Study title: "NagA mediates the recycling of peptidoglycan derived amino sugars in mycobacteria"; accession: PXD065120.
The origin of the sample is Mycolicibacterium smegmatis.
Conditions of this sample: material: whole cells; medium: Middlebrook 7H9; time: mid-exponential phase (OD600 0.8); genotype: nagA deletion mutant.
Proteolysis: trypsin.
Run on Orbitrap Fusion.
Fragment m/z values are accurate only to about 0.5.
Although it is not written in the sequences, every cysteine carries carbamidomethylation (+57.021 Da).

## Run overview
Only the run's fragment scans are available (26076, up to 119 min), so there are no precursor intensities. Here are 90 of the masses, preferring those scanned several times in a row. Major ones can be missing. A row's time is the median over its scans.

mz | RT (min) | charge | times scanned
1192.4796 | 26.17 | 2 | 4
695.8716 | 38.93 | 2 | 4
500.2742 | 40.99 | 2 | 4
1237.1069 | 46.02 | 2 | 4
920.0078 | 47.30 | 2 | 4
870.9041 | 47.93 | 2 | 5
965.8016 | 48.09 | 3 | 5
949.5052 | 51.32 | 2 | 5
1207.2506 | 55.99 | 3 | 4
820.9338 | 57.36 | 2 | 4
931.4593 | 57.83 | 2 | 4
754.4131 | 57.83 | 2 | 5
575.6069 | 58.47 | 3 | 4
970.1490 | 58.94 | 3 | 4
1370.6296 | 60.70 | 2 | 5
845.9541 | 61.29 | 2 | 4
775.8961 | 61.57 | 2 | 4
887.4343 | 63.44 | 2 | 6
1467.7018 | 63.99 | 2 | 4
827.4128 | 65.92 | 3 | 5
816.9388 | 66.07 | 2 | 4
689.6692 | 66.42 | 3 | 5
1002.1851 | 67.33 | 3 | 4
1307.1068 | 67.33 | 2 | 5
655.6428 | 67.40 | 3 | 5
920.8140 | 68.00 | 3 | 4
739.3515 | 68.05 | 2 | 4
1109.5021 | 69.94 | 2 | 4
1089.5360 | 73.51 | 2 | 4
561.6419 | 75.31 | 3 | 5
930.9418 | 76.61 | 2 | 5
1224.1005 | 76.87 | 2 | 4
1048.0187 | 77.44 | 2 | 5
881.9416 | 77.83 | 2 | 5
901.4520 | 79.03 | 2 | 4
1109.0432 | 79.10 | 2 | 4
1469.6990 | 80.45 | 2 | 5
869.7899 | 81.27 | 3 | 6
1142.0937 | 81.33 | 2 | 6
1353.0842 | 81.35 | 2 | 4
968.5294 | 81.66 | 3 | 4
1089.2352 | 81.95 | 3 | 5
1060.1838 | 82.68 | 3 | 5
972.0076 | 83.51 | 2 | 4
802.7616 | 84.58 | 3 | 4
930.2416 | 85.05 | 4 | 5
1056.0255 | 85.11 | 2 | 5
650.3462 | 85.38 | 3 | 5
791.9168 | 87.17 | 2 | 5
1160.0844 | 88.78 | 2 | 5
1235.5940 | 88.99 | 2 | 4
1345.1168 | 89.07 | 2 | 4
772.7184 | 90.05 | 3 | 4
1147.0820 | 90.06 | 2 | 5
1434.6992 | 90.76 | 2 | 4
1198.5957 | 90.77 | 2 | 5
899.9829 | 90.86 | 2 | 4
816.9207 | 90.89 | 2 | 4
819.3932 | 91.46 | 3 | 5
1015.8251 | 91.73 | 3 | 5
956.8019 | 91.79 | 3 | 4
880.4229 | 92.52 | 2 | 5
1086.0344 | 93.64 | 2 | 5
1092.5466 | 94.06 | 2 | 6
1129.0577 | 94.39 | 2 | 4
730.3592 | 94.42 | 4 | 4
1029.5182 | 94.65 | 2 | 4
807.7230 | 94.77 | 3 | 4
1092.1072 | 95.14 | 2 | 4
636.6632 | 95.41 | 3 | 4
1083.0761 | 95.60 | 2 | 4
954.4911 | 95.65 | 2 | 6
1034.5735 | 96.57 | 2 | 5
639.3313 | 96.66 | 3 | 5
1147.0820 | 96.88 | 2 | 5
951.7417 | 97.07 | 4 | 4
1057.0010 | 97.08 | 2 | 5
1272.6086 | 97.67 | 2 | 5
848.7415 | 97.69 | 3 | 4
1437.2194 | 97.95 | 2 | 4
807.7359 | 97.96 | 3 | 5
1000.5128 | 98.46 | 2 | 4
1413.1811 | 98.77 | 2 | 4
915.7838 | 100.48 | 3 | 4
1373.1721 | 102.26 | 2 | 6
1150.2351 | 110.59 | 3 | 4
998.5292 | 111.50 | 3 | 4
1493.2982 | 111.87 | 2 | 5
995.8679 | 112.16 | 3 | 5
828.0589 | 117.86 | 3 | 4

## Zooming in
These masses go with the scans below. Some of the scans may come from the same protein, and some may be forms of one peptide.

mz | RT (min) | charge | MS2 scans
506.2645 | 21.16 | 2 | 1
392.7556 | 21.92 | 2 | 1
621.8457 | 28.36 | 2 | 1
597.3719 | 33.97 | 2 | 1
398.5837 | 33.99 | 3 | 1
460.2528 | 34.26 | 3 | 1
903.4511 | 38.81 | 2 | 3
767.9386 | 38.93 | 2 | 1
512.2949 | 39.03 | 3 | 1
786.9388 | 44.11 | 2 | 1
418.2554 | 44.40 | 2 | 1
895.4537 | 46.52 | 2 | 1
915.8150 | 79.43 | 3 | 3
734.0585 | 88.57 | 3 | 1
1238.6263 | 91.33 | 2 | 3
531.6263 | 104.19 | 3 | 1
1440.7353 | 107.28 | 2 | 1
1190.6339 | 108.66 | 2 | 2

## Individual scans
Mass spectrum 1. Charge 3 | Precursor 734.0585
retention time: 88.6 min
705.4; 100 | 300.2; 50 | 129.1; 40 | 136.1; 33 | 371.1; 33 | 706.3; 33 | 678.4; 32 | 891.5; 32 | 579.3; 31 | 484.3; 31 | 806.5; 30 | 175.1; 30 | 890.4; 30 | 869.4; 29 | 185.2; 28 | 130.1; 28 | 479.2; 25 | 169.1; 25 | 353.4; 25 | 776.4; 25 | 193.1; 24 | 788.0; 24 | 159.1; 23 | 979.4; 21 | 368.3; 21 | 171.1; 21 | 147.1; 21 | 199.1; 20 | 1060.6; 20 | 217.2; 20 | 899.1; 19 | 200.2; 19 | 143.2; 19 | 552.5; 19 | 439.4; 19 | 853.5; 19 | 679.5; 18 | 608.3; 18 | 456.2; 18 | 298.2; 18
Suggested sequence: LGELAIGGTAVGTGLNAPEGFGAK [very likely]
Protein: Fumarate hydratase class II (fumC, A0R2U8)
Ions assigned:
705.4; 100 <y7> | 300.2; 50 <b3> | 129.1; 40 <y1-18> | 136.1; 33 <?> | 371.1; 33 <?> | 706.3; 33 <y7 isotope> | 678.4; 32 <?> | 891.5; 32 <?> | 579.3; 31 <b6-18> | 484.3; 31 <b5> | 806.5; 30 <?> | 175.1; 30 <?> | 890.4; 30 <y9> | 869.4; 29 <?> | 185.2; 28 <?> | 130.1; 28 <?> | 479.2; 25 <y5> | 169.1; 25 <?> | 353.4; 25 <y7^2> | 776.4; 25 <y8> | 193.1; 24 <?> | 788.0; 24 <b18-18^2> | 159.1; 23 <?> | 979.4; 21 <?> | 368.3; 21 <?> | 171.1; 21 <b2> | 147.1; 21 <y1> | 199.1; 20 <?> | 1060.6; 20 <y11> | 217.2; 20 <?> | 899.1; 19 <?> | 200.2; 19 <?> | 143.2; 19 <a2> | 552.5; 19 <?> | 439.4; 19 <?> | 853.5; 19 <?> | 679.5; 18 <?> | 608.3; 18 <y6> | 456.2; 18 <?> | 298.2; 18 <?>

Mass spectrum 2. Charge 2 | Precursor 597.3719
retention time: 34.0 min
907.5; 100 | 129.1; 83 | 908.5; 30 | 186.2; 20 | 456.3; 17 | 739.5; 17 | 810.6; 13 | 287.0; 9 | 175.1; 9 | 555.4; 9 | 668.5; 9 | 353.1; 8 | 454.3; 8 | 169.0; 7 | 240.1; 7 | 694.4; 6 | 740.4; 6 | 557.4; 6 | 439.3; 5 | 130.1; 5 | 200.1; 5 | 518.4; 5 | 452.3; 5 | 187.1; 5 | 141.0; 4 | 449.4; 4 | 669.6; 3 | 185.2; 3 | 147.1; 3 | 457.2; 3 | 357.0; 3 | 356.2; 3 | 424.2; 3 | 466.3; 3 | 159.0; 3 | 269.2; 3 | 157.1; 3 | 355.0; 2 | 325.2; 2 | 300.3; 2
Suggested sequence: TGKPAALVPLAR [near certain]
Protein: Oxppcycle protein OpcA (opcA, I7G8F6)
Ions assigned:
907.5; 100 <y9> | 129.1; 83 <?> | 908.5; 30 <y9 isotope> | 186.2; 20 <?> | 456.3; 17 <y4> | 739.5; 17 <y7> | 810.6; 13 <y8> | 287.0; 9 <b3> | 175.1; 9 <y1> | 555.4; 9 <y5> | 668.5; 9 <y6> | 353.1; 8 <?> | 454.3; 8 <y9^2> | 169.0; 7 <?> | 240.1; 7 <?> | 694.4; 6 <?> | 740.4; 6 <y7 isotope> | 557.4; 6 <?> | 439.3; 5 <y4-17> | 130.1; 5 <?> | 200.1; 5 <?> | 518.4; 5 <y10^2> | 452.3; 5 <?> | 187.1; 5 <?> | 141.0; 4 <b2-18> | 449.4; 4 <?> | 669.6; 3 <y6 isotope> | 185.2; 3 <?> | 147.1; 3 <?> | 457.2; 3 <y4 isotope> | 357.0; 3 <?> | 356.2; 3 <a4> | 424.2; 3 <?> | 466.3; 3 <?> | 159.0; 3 <b2> | 269.2; 3 <b3-18> | 157.1; 3 <y1-18> | 355.0; 2 <?> | 325.2; 2 <?> | 300.3; 2 <?>

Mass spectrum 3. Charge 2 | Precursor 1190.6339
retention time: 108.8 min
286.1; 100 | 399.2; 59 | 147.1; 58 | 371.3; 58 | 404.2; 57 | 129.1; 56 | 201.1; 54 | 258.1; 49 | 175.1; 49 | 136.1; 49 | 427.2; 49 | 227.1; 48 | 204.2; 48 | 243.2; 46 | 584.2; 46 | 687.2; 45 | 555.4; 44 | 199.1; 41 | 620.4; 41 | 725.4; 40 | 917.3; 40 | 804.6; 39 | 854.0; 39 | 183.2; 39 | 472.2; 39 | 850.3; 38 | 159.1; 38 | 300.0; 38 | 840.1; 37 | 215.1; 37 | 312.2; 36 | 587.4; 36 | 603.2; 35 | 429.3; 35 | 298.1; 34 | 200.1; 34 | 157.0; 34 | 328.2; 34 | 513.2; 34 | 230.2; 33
Suggested sequence: DLGLLDPEKADAIIAAAGEIAEGK [toss-up]
Protein: Fumarate hydratase class II (fumC, A0R2U8), if the peptide is right
Ions assigned:
286.1; 100 <b3> | 399.2; 59 <b4> | 147.1; 58 <y1> | 371.3; 58 <?> | 404.2; 57 <y4> | 129.1; 56 <?> | 201.1; 54 <a2> | 258.1; 49 <a3> | 175.1; 49 <?> | 136.1; 49 <?> | 427.2; 49 <?> | 227.1; 48 <?> | 204.2; 48 <y2> | 243.2; 46 <?> | 584.2; 46 <?> | 687.2; 45 <?> | 555.4; 44 <?> | 199.1; 41 <?> | 620.4; 41 <?> | 725.4; 40 <?> | 917.3; 40 <?> | 804.6; 39 <?> | 854.0; 39 <?> | 183.2; 39 <?> | 472.2; 39 <?> | 850.3; 38 <?> | 159.1; 38 <?> | 300.0; 38 <?> | 840.1; 37 <?> | 215.1; 37 <?> | 312.2; 36 <?> | 587.4; 36 <?> | 603.2; 35 <?> | 429.3; 35 <?> | 298.1; 34 <?> | 200.1; 34 <?> | 157.0; 34 <?> | 328.2; 34 <?> | 513.2; 34 <?> | 230.2; 33 <?>

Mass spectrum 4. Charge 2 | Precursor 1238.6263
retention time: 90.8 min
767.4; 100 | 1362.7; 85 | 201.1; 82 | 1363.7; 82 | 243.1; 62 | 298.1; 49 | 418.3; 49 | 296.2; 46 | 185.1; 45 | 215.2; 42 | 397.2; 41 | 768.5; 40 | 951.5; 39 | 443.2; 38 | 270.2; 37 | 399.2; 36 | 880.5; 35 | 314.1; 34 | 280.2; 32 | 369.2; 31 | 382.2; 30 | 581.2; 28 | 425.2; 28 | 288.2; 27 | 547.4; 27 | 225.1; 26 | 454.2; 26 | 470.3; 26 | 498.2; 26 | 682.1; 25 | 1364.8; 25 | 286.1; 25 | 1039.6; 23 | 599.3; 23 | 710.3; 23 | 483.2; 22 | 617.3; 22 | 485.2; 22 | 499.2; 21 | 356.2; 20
Suggested sequence: ELAESSPSIVTPLNSAIGYEEAAK [very likely]
Protein: Fumarate hydratase class II (fumC, A0R2U8)
Ions assigned:
767.4; 100 <y7> | 1362.7; 85 <y13> | 201.1; 82 <y2-17> | 1363.7; 82 <y13 isotope> | 243.1; 62 <b2> | 298.1; 49 <?> | 418.3; 49 <y4> | 296.2; 46 <b3-18> | 185.1; 45 <?> | 215.2; 42 <a2> | 397.2; 41 <?> | 768.5; 40 <y7 isotope> | 951.5; 39 <y9> | 443.2; 38 <b4> | 270.2; 37 <?> | 399.2; 36 <?> | 880.5; 35 <y8> | 314.1; 34 <b3> | 280.2; 32 <?> | 369.2; 31 <?> | 382.2; 30 <?> | 581.2; 28 <?> | 425.2; 28 <b4-18> | 288.2; 27 <?> | 547.4; 27 <y5> | 225.1; 26 <b2-18> | 454.2; 26 <?> | 470.3; 26 <?> | 498.2; 26 <?> | 682.1; 25 <y13^2> | 1364.8; 25 <?> | 286.1; 25 <a3> | 1039.6; 23 <?> | 599.3; 23 <b6-18> | 710.3; 23 <y6> | 483.2; 22 <?> | 617.3; 22 <b6> | 485.2; 22 <?> | 499.2; 21 <?> | 356.2; 20 <?>

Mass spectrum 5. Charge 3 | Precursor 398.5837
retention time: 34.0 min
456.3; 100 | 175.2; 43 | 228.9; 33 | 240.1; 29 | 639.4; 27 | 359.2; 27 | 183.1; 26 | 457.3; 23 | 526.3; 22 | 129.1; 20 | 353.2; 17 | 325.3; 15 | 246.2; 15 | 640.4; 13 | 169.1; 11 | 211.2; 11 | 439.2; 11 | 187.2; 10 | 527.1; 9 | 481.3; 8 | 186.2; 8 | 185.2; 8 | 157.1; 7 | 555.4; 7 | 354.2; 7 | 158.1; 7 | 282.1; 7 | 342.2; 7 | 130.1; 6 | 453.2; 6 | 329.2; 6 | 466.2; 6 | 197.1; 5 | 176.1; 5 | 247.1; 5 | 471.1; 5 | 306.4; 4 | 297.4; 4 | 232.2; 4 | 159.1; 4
Same neutral mass as scan 2, at another charge and at about the same time. Shared peaks include scan 2's y1, y4 and y5.
Suggested sequence: TGKPAALVPLAR [near certain]
Protein: Oxppcycle protein OpcA (opcA, I7G8F6)
Ions assigned:
456.3; 100 <y4> | 175.2; 43 <y1> | 228.9; 33 <y4^2> | 240.1; 29 <?> | 639.4; 27 <b7> | 359.2; 27 <y3> | 183.1; 26 <?> | 457.3; 23 <y4 isotope> | 526.3; 22 <b6> | 129.1; 20 <?> | 353.2; 17 <?> | 325.3; 15 <?> | 246.2; 15 <y2> | 640.4; 13 <b7 isotope> | 169.1; 11 <?> | 211.2; 11 <?> | 439.2; 11 <y4-17> | 187.2; 10 <?> | 527.1; 9 <b6 isotope> | 481.3; 8 <?> | 186.2; 8 <?> | 185.2; 8 <?> | 157.1; 7 <y1-18> | 555.4; 7 <y5> | 354.2; 7 <?> | 158.1; 7 <?> | 282.1; 7 <?> | 342.2; 7 <?> | 130.1; 6 <?> | 453.2; 6 <?> | 329.2; 6 <?> | 466.2; 6 <?> | 197.1; 5 <?> | 176.1; 5 <?> | 247.1; 5 <?> | 471.1; 5 <?> | 306.4; 4 <?> | 297.4; 4 <?> | 232.2; 4 <?> | 159.1; 4 <?>

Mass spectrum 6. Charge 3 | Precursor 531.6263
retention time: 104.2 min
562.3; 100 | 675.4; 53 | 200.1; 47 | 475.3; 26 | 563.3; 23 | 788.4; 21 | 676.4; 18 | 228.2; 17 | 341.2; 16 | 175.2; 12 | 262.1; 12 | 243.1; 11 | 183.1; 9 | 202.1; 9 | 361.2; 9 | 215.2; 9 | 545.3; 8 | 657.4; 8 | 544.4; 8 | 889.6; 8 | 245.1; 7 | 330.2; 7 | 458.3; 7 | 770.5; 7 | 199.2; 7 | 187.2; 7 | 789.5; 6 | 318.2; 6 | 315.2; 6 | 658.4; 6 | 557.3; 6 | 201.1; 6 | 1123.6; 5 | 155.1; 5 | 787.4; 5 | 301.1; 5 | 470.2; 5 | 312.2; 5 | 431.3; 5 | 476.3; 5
Suggested sequence: NLLESFTLLSNVSR [near certain]
Protein: Fumarate hydratase class II (fumC, A0R2U8)
Ions assigned:
562.3; 100 <y5> | 675.4; 53 <y6> | 200.1; 47 <a2> | 475.3; 26 <y4> | 563.3; 23 <y5 isotope> | 788.4; 21 <y7> | 676.4; 18 <y6 isotope> | 228.2; 17 <b2> | 341.2; 16 <b3> | 175.2; 12 <y1> | 262.1; 12 <y2> | 243.1; 11 <?> | 183.1; 9 <?> | 202.1; 9 <?> | 361.2; 9 <y3> | 215.2; 9 <?> | 545.3; 8 <y5-17> | 657.4; 8 <?> | 544.4; 8 <y5-18> | 889.6; 8 <y8> | 245.1; 7 <y2-17> | 330.2; 7 <?> | 458.3; 7 <y4-17> | 770.5; 7 <y7-18> | 199.2; 7 <?> | 187.2; 7 <?> | 789.5; 6 <y7 isotope> | 318.2; 6 <?> | 315.2; 6 <?> | 658.4; 6 <?> | 557.3; 6 <b5> | 201.1; 6 <?> | 1123.6; 5 <y10> | 155.1; 5 <?> | 787.4; 5 <b7-18> | 301.1; 5 <?> | 470.2; 5 <b4> | 312.2; 5 <?> | 431.3; 5 <?> | 476.3; 5 <y4 isotope>

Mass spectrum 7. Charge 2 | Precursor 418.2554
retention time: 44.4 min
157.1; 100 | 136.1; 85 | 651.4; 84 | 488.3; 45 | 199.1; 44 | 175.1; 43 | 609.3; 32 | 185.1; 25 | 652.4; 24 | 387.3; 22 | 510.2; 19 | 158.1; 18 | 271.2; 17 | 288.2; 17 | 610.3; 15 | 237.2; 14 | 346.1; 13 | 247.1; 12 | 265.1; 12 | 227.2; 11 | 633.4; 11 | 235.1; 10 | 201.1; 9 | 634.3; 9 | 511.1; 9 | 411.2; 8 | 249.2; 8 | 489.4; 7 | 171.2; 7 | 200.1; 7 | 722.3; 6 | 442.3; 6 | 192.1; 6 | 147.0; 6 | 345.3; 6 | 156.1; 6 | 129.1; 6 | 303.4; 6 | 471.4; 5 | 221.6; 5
Suggested sequence: ALYTVLR [near certain]
Protein: Uncharacterized protein (MSMEG_3595, A0QYB0)
Ions assigned:
157.1; 100 <a2 or y1-18> | 136.1; 85 <Imm-Y> | 651.4; 84 <y5> | 488.3; 45 <y4> | 199.1; 44 <?> | 175.1; 43 <y1> | 609.3; 32 <?> | 185.1; 25 <b2> | 652.4; 24 <y5 isotope> | 387.3; 22 <y3> | 510.2; 19 <?> | 158.1; 18 <?> | 271.2; 17 <y2-17> | 288.2; 17 <y2> | 610.3; 15 <?> | 237.2; 14 <?> | 346.1; 13 <?> | 247.1; 12 <?> | 265.1; 12 <?> | 227.2; 11 <?> | 633.4; 11 <a6 or y5-18> | 235.1; 10 <?> | 201.1; 9 <?> | 634.3; 9 <?> | 511.1; 9 <?> | 411.2; 8 <?> | 249.2; 8 <?> | 489.4; 7 <y4 isotope> | 171.2; 7 <?> | 200.1; 7 <?> | 722.3; 6 <?> | 442.3; 6 <?> | 192.1; 6 <?> | 147.0; 6 <?> | 345.3; 6 <?> | 156.1; 6 <?> | 129.1; 6 <?> | 303.4; 6 <?> | 471.4; 5 <y4-17> | 221.6; 5 <?>

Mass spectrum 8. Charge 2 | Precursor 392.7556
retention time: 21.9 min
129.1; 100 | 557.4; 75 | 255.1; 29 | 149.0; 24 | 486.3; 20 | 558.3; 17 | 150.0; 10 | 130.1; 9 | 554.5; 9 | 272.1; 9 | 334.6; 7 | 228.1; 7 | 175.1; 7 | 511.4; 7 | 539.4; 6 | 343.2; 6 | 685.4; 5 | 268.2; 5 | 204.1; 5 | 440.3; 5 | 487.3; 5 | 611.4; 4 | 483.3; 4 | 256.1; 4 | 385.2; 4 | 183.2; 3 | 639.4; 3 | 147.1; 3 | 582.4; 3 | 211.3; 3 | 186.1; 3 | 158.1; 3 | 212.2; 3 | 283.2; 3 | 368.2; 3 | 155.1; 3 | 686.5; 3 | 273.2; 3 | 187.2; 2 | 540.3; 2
Suggested sequence: VKATLPR [near certain]
Protein: Fumarate hydratase class II (fumC, A0R2U8)
Ions assigned:
129.1; 100 <?> | 557.4; 75 <y5> | 255.1; 29 <y2-17> | 149.0; 24 <?> | 486.3; 20 <y4> | 558.3; 17 <y5 isotope> | 150.0; 10 <?> | 130.1; 9 <?> | 554.5; 9 <?> | 272.1; 9 <y2> | 334.6; 7 <?> | 228.1; 7 <b2> | 175.1; 7 <y1> | 511.4; 7 <?> | 539.4; 6 <y5-18> | 343.2; 6 <y6^2> | 685.4; 5 <y6> | 268.2; 5 <?> | 204.1; 5 <?> | 440.3; 5 <?> | 487.3; 5 <y4 isotope> | 611.4; 4 <?> | 483.3; 4 <?> | 256.1; 4 <?> | 385.2; 4 <y3> | 183.2; 3 <?> | 639.4; 3 <?> | 147.1; 3 <?> | 582.4; 3 <?> | 211.3; 3 <?> | 186.1; 3 <?> | 158.1; 3 <y1-17> | 212.2; 3 <?> | 283.2; 3 <?> | 368.2; 3 <y3-17> | 155.1; 3 <?> | 686.5; 3 <y6 isotope> | 273.2; 3 <?> | 187.2; 2 <?> | 540.3; 2 <?>

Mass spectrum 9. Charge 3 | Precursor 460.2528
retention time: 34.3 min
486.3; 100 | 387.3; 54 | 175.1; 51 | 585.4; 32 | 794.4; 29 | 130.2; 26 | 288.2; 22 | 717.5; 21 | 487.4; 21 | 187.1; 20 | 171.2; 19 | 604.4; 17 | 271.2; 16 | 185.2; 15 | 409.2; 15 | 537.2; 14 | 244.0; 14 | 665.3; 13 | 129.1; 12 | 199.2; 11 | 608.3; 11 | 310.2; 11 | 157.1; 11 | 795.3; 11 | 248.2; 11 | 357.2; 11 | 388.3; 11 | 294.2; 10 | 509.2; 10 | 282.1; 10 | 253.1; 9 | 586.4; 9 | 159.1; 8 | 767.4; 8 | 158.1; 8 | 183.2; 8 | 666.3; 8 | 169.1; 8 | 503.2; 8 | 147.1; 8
Suggested sequence: VGHDAGAGEVVVLR [near certain]
Protein: Oxppcycle protein OpcA (opcA, I7G8F6)
Ions assigned:
486.3; 100 <y4> | 387.3; 54 <y3> | 175.1; 51 <y1> | 585.4; 32 <y5> | 794.4; 29 <b9> | 130.2; 26 <?> | 288.2; 22 <y2> | 717.5; 21 <?> | 487.4; 21 <y4 isotope> | 187.1; 20 <?> | 171.2; 19 <?> | 604.4; 17 <?> | 271.2; 16 <y2-17> | 185.2; 15 <?> | 409.2; 15 <b4> | 537.2; 14 <b6> | 244.0; 14 <?> | 665.3; 13 <b8> | 129.1; 12 <a2> | 199.2; 11 <?> | 608.3; 11 <b7> | 310.2; 11 <?> | 157.1; 11 <b2> | 795.3; 11 <b9 isotope> | 248.2; 11 <?> | 357.2; 11 <?> | 388.3; 11 <y3 isotope> | 294.2; 10 <b3> | 509.2; 10 <a6> | 282.1; 10 <?> | 253.1; 9 <?> | 586.4; 9 <y5 isotope> | 159.1; 8 <?> | 767.4; 8 <?> | 158.1; 8 <?> | 183.2; 8 <?> | 666.3; 8 <?> | 169.1; 8 <?> | 503.2; 8 <?> | 147.1; 8 <?>

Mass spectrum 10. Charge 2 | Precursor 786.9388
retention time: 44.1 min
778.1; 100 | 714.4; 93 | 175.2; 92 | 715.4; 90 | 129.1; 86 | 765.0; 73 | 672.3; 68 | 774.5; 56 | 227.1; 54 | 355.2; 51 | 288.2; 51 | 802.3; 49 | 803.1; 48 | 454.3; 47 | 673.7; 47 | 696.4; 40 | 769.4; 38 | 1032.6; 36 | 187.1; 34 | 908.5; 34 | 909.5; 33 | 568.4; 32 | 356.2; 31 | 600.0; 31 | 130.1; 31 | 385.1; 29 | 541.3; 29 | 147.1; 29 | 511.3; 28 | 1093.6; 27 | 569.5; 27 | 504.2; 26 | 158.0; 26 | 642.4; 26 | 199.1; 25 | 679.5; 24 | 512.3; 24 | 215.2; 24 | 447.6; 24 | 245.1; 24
Suggested sequence: ITGLREEGGALTLSR [very likely]
Protein: Oxppcycle protein OpcA (opcA, I7G8F6)
Ions assigned:
778.1; 100 <prec-18^2> | 714.4; 93 <?> | 175.2; 92 <y1> | 715.4; 90 <?> | 129.1; 86 <?> | 765.0; 73 <?> | 672.3; 68 <?> | 774.5; 56 <y8> | 227.1; 54 <?> | 355.2; 51 <?> | 288.2; 51 <?> | 802.3; 49 <?> | 803.1; 48 <?> | 454.3; 47 <?> | 673.7; 47 <?> | 696.4; 40 <?> | 769.4; 38 <?> | 1032.6; 36 <y10> | 187.1; 34 <a2> | 908.5; 34 <?> | 909.5; 33 <?> | 568.4; 32 <?> | 356.2; 31 <?> | 600.0; 31 <b12^2> | 130.1; 31 <?> | 385.1; 29 <b4> | 541.3; 29 <b5> | 147.1; 29 <?> | 511.3; 28 <?> | 1093.6; 27 <?> | 569.5; 27 <?> | 504.2; 26 <?> | 158.0; 26 <y1-17> | 642.4; 26 <a6 or y6-18> | 199.1; 25 <?> | 679.5; 24 <?> | 512.3; 24 <?> | 215.2; 24 <b2> | 447.6; 24 <?> | 245.1; 24 <y2-17>

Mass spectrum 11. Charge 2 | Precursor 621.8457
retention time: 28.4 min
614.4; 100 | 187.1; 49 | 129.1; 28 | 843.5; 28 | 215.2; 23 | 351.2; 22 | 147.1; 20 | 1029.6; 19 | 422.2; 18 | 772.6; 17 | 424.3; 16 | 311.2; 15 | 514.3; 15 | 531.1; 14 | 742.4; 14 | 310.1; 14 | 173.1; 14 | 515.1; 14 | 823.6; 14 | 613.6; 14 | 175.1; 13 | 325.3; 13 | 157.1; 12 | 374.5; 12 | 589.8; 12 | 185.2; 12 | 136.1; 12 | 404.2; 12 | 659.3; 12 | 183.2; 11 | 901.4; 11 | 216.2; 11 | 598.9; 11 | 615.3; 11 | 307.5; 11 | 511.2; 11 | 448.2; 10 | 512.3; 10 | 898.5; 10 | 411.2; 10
Suggested sequence: TIASHNPVLYK [toss-up] / LSLPTVANHYK [long shot]
The fragments do not clearly separate these candidates.
Protein: Dibenzothiophene monooxygenase (MSMEI_3985, I7FP17), if the peptide is right
Ions assigned (first sequence):
614.4; 100 <?> | 187.1; 49 <a2> | 129.1; 28 <y1-18> | 843.5; 28 <?> | 215.2; 23 <b2> | 351.2; 22 <?> | 147.1; 20 <y1> | 1029.6; 19 <?> | 422.2; 18 <?> | 772.6; 17 <?> | 424.3; 16 <?> | 311.2; 15 <?> | 514.3; 15 <?> | 531.1; 14 <?> | 742.4; 14 <?> | 310.1; 14 <y2> | 173.1; 14 <?> | 515.1; 14 <?> | 823.6; 14 <?> | 613.6; 14 <?> | 175.1; 13 <?> | 325.3; 13 <?> | 157.1; 12 <?> | 374.5; 12 <?> | 589.8; 12 <?> | 185.2; 12 <?> | 136.1; 12 <Imm-Y> | 404.2; 12 <?> | 659.3; 12 <?> | 183.2; 11 <?> | 901.4; 11 <?> | 216.2; 11 <?> | 598.9; 11 <?> | 615.3; 11 <?> | 307.5; 11 <?> | 511.2; 11 <?> | 448.2; 10 <?> | 512.3; 10 <?> | 898.5; 10 <?> | 411.2; 10 <?>

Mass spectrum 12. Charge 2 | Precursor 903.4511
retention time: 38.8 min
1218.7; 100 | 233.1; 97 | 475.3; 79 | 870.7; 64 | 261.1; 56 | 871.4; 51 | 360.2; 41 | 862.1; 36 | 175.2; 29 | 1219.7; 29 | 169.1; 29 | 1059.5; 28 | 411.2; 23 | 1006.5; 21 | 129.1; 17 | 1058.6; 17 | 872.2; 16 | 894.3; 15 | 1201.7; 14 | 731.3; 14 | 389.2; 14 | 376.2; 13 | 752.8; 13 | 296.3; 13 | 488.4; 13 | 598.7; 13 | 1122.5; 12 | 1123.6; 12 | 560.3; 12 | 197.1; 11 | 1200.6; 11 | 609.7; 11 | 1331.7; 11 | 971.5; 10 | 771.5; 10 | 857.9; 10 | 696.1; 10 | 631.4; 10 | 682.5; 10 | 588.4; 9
Suggested sequence: M[Oxidation]IVDLPDTSTNDVNKK [very likely]
Protein: Oxppcycle protein OpcA (opcA, I7G8F6)
Ions assigned:
1218.7; 100 <y11> | 233.1; 97 <a2> | 475.3; 79 <b4> | 870.7; 64 <?> | 261.1; 56 <b2> | 871.4; 51 <?> | 360.2; 41 <b3> | 862.1; 36 <?> | 175.2; 29 <?> | 1219.7; 29 <y11 isotope> | 169.1; 29 <?> | 1059.5; 28 <?> | 411.2; 23 <?> | 1006.5; 21 <y9> | 129.1; 17 <y1-18> | 1058.6; 17 <?> | 872.2; 16 <?> | 894.3; 15 <prec-18^2> | 1201.7; 14 <y11-17> | 731.3; 14 <?> | 389.2; 14 <y3> | 376.2; 13 <?> | 752.8; 13 <?> | 296.3; 13 <?> | 488.4; 13 <y4> | 598.7; 13 <?> | 1122.5; 12 <?> | 1123.6; 12 <?> | 560.3; 12 <a5> | 197.1; 11 <?> | 1200.6; 11 <y11-18> | 609.7; 11 <y11^2> | 1331.7; 11 <y12> | 971.5; 10 <?> | 771.5; 10 <?> | 857.9; 10 <?> | 696.1; 10 <?> | 631.4; 10 <?> | 682.5; 10 <?> | 588.4; 9 <b5>

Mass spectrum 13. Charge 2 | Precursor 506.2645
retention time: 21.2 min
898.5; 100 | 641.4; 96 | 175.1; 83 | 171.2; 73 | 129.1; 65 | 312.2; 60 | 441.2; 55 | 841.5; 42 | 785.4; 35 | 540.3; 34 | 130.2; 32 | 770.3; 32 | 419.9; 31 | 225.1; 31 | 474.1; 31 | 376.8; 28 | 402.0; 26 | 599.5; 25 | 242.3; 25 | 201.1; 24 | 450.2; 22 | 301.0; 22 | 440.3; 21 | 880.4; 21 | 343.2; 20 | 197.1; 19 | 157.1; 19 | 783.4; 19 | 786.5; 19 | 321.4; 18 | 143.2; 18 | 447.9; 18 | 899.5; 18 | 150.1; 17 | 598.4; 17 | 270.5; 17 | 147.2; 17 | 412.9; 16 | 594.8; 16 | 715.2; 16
Suggested sequence: LGAETVEHR [near certain]
Protein: DNA-binding protein (MSMEI_0079, I7G166)
Ions assigned:
898.5; 100 <y8> | 641.4; 96 <y5> | 175.1; 83 <y1> | 171.2; 73 <b2> | 129.1; 65 <?> | 312.2; 60 <y2> | 441.2; 55 <y3> | 841.5; 42 <y7> | 785.4; 35 <?> | 540.3; 34 <y4> | 130.2; 32 <?> | 770.3; 32 <y6> | 419.9; 31 <?> | 225.1; 31 <?> | 474.1; 31 <?> | 376.8; 28 <?> | 402.0; 26 <?> | 599.5; 25 <?> | 242.3; 25 <?> | 201.1; 24 <?> | 450.2; 22 <y8^2> | 301.0; 22 <?> | 440.3; 21 <?> | 880.4; 21 <y8-18> | 343.2; 20 <?> | 197.1; 19 <?> | 157.1; 19 <y1-18> | 783.4; 19 <?> | 786.5; 19 <?> | 321.4; 18 <y5^2> | 143.2; 18 <a2> | 447.9; 18 <?> | 899.5; 18 <y8 isotope> | 150.1; 17 <?> | 598.4; 17 <?> | 270.5; 17 <?> | 147.2; 17 <?> | 412.9; 16 <?> | 594.8; 16 <?> | 715.2; 16 <?>

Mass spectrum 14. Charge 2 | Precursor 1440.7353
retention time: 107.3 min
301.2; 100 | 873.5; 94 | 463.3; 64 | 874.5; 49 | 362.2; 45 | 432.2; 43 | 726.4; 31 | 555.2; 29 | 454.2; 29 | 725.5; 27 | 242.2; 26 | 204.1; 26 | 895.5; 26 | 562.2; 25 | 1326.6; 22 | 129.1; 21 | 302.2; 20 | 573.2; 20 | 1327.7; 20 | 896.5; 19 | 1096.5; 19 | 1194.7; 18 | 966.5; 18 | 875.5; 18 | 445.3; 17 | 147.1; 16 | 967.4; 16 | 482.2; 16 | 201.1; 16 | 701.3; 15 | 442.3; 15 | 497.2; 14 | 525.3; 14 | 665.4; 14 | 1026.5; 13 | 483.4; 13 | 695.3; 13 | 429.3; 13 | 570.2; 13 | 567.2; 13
Suggested sequence: WMGSGPLTGLAEIQLPDLQPGSSIMPGK [very likely]
Protein: Fumarate hydratase class II (fumC, A0R2U8)
Ions assigned:
301.2; 100 <y3> | 873.5; 94 <y9> | 463.3; 64 <?> | 874.5; 49 <y9 isotope> | 362.2; 45 <?> | 432.2; 43 <y4> | 726.4; 31 <?> | 555.2; 29 <?> | 454.2; 29 <?> | 725.5; 27 <?> | 242.2; 26 <?> | 204.1; 26 <y2> | 895.5; 26 <?> | 562.2; 25 <?> | 1326.6; 22 <y13> | 129.1; 21 <y1-18> | 302.2; 20 <?> | 573.2; 20 <?> | 1327.7; 20 <y13 isotope> | 896.5; 19 <?> | 1096.5; 19 <y11-18> | 1194.7; 18 <?> | 966.5; 18 <?> | 875.5; 18 <?> | 445.3; 17 <?> | 147.1; 16 <y1> | 967.4; 16 <?> | 482.2; 16 <?> | 201.1; 16 <?> | 701.3; 15 <a7> | 442.3; 15 <?> | 497.2; 14 <?> | 525.3; 14 <?> | 665.4; 14 <?> | 1026.5; 13 <y20^2> | 483.4; 13 <?> | 695.3; 13 <?> | 429.3; 13 <?> | 570.2; 13 <?> | 567.2; 13 <?>

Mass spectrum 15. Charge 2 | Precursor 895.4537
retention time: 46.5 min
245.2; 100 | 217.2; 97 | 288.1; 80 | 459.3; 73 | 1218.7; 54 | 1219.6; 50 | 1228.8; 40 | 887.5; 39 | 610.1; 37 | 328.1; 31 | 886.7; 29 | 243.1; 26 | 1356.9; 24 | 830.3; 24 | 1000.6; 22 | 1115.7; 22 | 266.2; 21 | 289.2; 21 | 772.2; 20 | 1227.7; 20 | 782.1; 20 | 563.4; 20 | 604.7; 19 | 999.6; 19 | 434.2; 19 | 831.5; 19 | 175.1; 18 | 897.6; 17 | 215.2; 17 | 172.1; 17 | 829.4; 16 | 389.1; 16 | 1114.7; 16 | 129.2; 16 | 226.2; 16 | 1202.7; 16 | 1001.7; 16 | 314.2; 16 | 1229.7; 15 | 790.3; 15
Against scan 12, the neutral mass is about 15.99 Da lighter. Shared peaks include scan 12's y3, y11 and y11^2. Shifted by that mass: scan 12's b2 to 245.2, b4 to 459.3.
Suggested sequence: MIVDLPDTSTNDVNKK [very likely]
Protein: Oxppcycle protein OpcA (opcA, I7G8F6)
Ions assigned:
245.2; 100 <b2> | 217.2; 97 <a2> | 288.1; 80 <?> | 459.3; 73 <b4> | 1218.7; 54 <y11> | 1219.6; 50 <y11 isotope> | 1228.8; 40 <?> | 887.5; 39 <?> | 610.1; 37 <y11^2> | 328.1; 31 <?> | 886.7; 29 <prec-18^2> | 243.1; 26 <?> | 1356.9; 24 <?> | 830.3; 24 <y15^2> | 1000.6; 22 <?> | 1115.7; 22 <?> | 266.2; 21 <?> | 289.2; 21 <?> | 772.2; 20 <?> | 1227.7; 20 <?> | 782.1; 20 <?> | 563.4; 20 <?> | 604.7; 19 <?> | 999.6; 19 <?> | 434.2; 19 <?> | 831.5; 19 <?> | 175.1; 18 <?> | 897.6; 17 <?> | 215.2; 17 <?> | 172.1; 17 <?> | 829.4; 16 <?> | 389.1; 16 <y3> | 1114.7; 16 <?> | 129.2; 16 <y1-18> | 226.2; 16 <?> | 1202.7; 16 <?> | 1001.7; 16 <?> | 314.2; 16 <?> | 1229.7; 15 <?> | 790.3; 15 <?>

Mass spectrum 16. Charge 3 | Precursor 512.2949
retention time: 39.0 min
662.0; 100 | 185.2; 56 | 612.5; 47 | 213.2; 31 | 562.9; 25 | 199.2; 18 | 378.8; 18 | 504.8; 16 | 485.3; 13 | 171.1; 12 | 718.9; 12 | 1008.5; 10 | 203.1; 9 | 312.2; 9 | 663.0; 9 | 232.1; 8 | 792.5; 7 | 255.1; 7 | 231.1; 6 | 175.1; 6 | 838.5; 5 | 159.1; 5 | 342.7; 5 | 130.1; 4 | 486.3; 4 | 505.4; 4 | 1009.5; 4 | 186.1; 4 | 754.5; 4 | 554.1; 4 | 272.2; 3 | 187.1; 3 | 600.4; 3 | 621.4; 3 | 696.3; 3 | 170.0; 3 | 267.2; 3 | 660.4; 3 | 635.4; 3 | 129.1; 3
Suggested sequence: VIVVVPGDRDAAAPR [near certain]
Protein: Oxppcycle protein OpcA (opcA, I7G8F6)
Ions assigned:
662.0; 100 <y13^2> | 185.2; 56 <a2> | 612.5; 47 <y12^2> | 213.2; 31 <b2> | 562.9; 25 <y11^2> | 199.2; 18 <?> | 378.8; 18 <y7^2> | 504.8; 16 <?> | 485.3; 13 <y5> | 171.1; 12 <?> | 718.9; 12 <y14^2> | 1008.5; 10 <y10-17> | 203.1; 9 <?> | 312.2; 9 <b3> | 663.0; 9 <?> | 232.1; 8 <?> | 792.5; 7 <?> | 255.1; 7 <y2-17> | 231.1; 6 <?> | 175.1; 6 <y1> | 838.5; 5 <?> | 159.1; 5 <?> | 342.7; 5 <y10^3> | 130.1; 4 <?> | 486.3; 4 <y5 isotope> | 505.4; 4 <?> | 1009.5; 4 <y10-17 isotope> | 186.1; 4 <?> | 754.5; 4 <?> | 554.1; 4 <?> | 272.2; 3 <y2> | 187.1; 3 <?> | 600.4; 3 <y6> | 621.4; 3 <?> | 696.3; 3 <?> | 170.0; 3 <?> | 267.2; 3 <?> | 660.4; 3 <?> | 635.4; 3 <?> | 129.1; 3 <?>

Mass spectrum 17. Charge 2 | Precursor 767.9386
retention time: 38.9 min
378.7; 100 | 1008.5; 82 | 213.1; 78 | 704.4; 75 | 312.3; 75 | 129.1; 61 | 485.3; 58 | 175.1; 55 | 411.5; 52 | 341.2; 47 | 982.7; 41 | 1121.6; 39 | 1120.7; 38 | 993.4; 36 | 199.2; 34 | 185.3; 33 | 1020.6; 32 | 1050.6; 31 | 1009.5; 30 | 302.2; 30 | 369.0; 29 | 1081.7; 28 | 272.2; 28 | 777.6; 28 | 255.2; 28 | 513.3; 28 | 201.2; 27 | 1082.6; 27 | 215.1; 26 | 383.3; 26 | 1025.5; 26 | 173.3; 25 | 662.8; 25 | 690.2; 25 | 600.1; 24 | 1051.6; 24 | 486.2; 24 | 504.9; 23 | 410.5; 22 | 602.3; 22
Same neutral mass as scan 16, at another charge and at about the same time. The peaks in common include scan 16's b2, b3, y1, y2, y5, y6 and y7^2.
Suggested sequence: VIVVVPGDRDAAAPR [near certain]
Protein: Oxppcycle protein OpcA (opcA, I7G8F6)
Ions assigned:
378.7; 100 <y7^2> | 1008.5; 82 <?> | 213.1; 78 <b2> | 704.4; 75 <?> | 312.3; 75 <b3> | 129.1; 61 <?> | 485.3; 58 <y5> | 175.1; 55 <y1> | 411.5; 52 <b4> | 341.2; 47 <?> | 982.7; 41 <?> | 1121.6; 39 <b11> | 1120.7; 38 <?> | 993.4; 36 <?> | 199.2; 34 <?> | 185.3; 33 <a2> | 1020.6; 32 <?> | 1050.6; 31 <b10> | 1009.5; 30 <?> | 302.2; 30 <?> | 369.0; 29 <?> | 1081.7; 28 <?> | 272.2; 28 <y2> | 777.6; 28 <?> | 255.2; 28 <y2-17> | 513.3; 28 <y10^2> | 201.2; 27 <?> | 1082.6; 27 <?> | 215.1; 26 <?> | 383.3; 26 <a4> | 1025.5; 26 <y10> | 173.3; 25 <?> | 662.8; 25 <?> | 690.2; 25 <?> | 600.1; 24 <y6> | 1051.6; 24 <b10 isotope> | 486.2; 24 <y5 isotope> | 504.9; 23 <?> | 410.5; 22 <?> | 602.3; 22 <?>

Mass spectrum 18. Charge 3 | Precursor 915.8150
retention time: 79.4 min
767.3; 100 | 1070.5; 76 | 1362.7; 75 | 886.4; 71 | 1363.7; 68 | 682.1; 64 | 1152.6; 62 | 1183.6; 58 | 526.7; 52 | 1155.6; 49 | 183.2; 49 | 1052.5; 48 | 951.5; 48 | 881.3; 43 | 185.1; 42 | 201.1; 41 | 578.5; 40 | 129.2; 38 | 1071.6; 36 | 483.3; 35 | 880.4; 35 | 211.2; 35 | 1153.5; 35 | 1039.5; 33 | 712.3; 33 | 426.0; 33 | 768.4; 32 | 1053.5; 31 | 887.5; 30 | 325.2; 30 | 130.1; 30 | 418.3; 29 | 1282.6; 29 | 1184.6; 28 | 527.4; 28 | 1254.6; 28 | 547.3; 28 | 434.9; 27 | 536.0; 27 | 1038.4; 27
Compared with scan 4, this peptide measures about 269.19 Da heavier. The peaks in common include scan 4's y4, y5, y7, y8, y9, y13 and y13^2. Shifted by that mass: scan 4's b4 to 712.3 (b6 here), b6 to 886.4 (b8 here).
Suggested sequence: LRELAESSPSIVTPLNSAIGYEEAAK [near certain]
Protein: Fumarate hydratase class II (fumC, A0R2U8)
Ions assigned:
767.3; 100 <y7> | 1070.5; 76 <b10> | 1362.7; 75 <y13> | 886.4; 71 <b8> | 1363.7; 68 <y13 isotope> | 682.1; 64 <y13^2> | 1152.6; 62 <y11> | 1183.6; 58 <b11> | 526.7; 52 <?> | 1155.6; 49 <b22-18^2 or a11> | 183.2; 49 <?> | 1052.5; 48 <?> | 951.5; 48 <y9> | 881.3; 43 <?> | 185.1; 42 <?> | 201.1; 41 <?> | 578.5; 40 <?> | 129.2; 38 <y1-18> | 1071.6; 36 <b10 isotope> | 483.3; 35 <?> | 880.4; 35 <y8> | 211.2; 35 <?> | 1153.5; 35 <y11 isotope> | 1039.5; 33 <?> | 712.3; 33 <b6> | 426.0; 33 <?> | 768.4; 32 <y7 isotope> | 1053.5; 31 <?> | 887.5; 30 <b8 isotope> | 325.2; 30 <?> | 130.1; 30 <?> | 418.3; 29 <y4> | 1282.6; 29 <b12> | 1184.6; 28 <b11 isotope> | 527.4; 28 <?> | 1254.6; 28 <a12> | 547.3; 28 <y5> | 434.9; 27 <b8-18^2> | 536.0; 27 <b10^2> | 1038.4; 27 <y10>

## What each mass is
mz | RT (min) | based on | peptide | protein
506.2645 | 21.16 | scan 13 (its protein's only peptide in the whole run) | LGAETVEHR | DNA-binding protein (I7G166) (rests on one peptide)
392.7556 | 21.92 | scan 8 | VKATLPR | fumC
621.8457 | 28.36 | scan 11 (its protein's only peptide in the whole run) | TIASHNPVLYK (uncertain) | Dibenzothiophene monooxygenase (I7FP17), if the peptide is right (rests on one peptide)
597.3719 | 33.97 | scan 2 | TGKPAALVPLAR | opcA
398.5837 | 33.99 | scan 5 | TGKPAALVPLAR | opcA
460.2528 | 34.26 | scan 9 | VGHDAGAGEVVVLR | opcA
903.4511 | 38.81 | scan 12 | M[Oxidation]IVDLPDTSTNDVNKK | opcA
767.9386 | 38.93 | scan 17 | VIVVVPGDRDAAAPR | opcA
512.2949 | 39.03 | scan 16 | VIVVVPGDRDAAAPR | opcA
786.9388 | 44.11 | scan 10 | ITGLREEGGALTLSR | opcA
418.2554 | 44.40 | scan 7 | ALYTVLR | Uncharacterized protein (A0QYB0)
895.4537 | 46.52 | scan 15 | MIVDLPDTSTNDVNKK | opcA
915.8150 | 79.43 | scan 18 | LRELAESSPSIVTPLNSAIGYEEAAK | fumC
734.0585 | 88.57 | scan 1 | LGELAIGGTAVGTGLNAPEGFGAK | fumC
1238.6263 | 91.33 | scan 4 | ELAESSPSIVTPLNSAIGYEEAAK | fumC
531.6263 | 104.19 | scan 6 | NLLESFTLLSNVSR | fumC
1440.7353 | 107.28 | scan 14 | WMGSGPLTGLAEIQLPDLQPGSSIMPGK | fumC
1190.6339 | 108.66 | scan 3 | DLGLLDPEKADAIIAAAGEIAEGK (uncertain) | fumC, if the peptide is right

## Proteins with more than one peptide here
- Scans 1, 4, 6, 8, 14 and 18: 6 peptides of Fumarate hydratase class II (fumC, A0R2U8). These scans cover residues 212-242, 295-322, 366-379 and 396-421 of its 468 residues. Scan 3 may belong here too.
- Scans 2, 5, 9, 10, 12, 15, 16 and 17: 5 peptides of Oxppcycle protein OpcA (opcA, I7G8F6). These scans cover residues 1-31, 63-77, 84-97 and 259-270 of its 303 residues.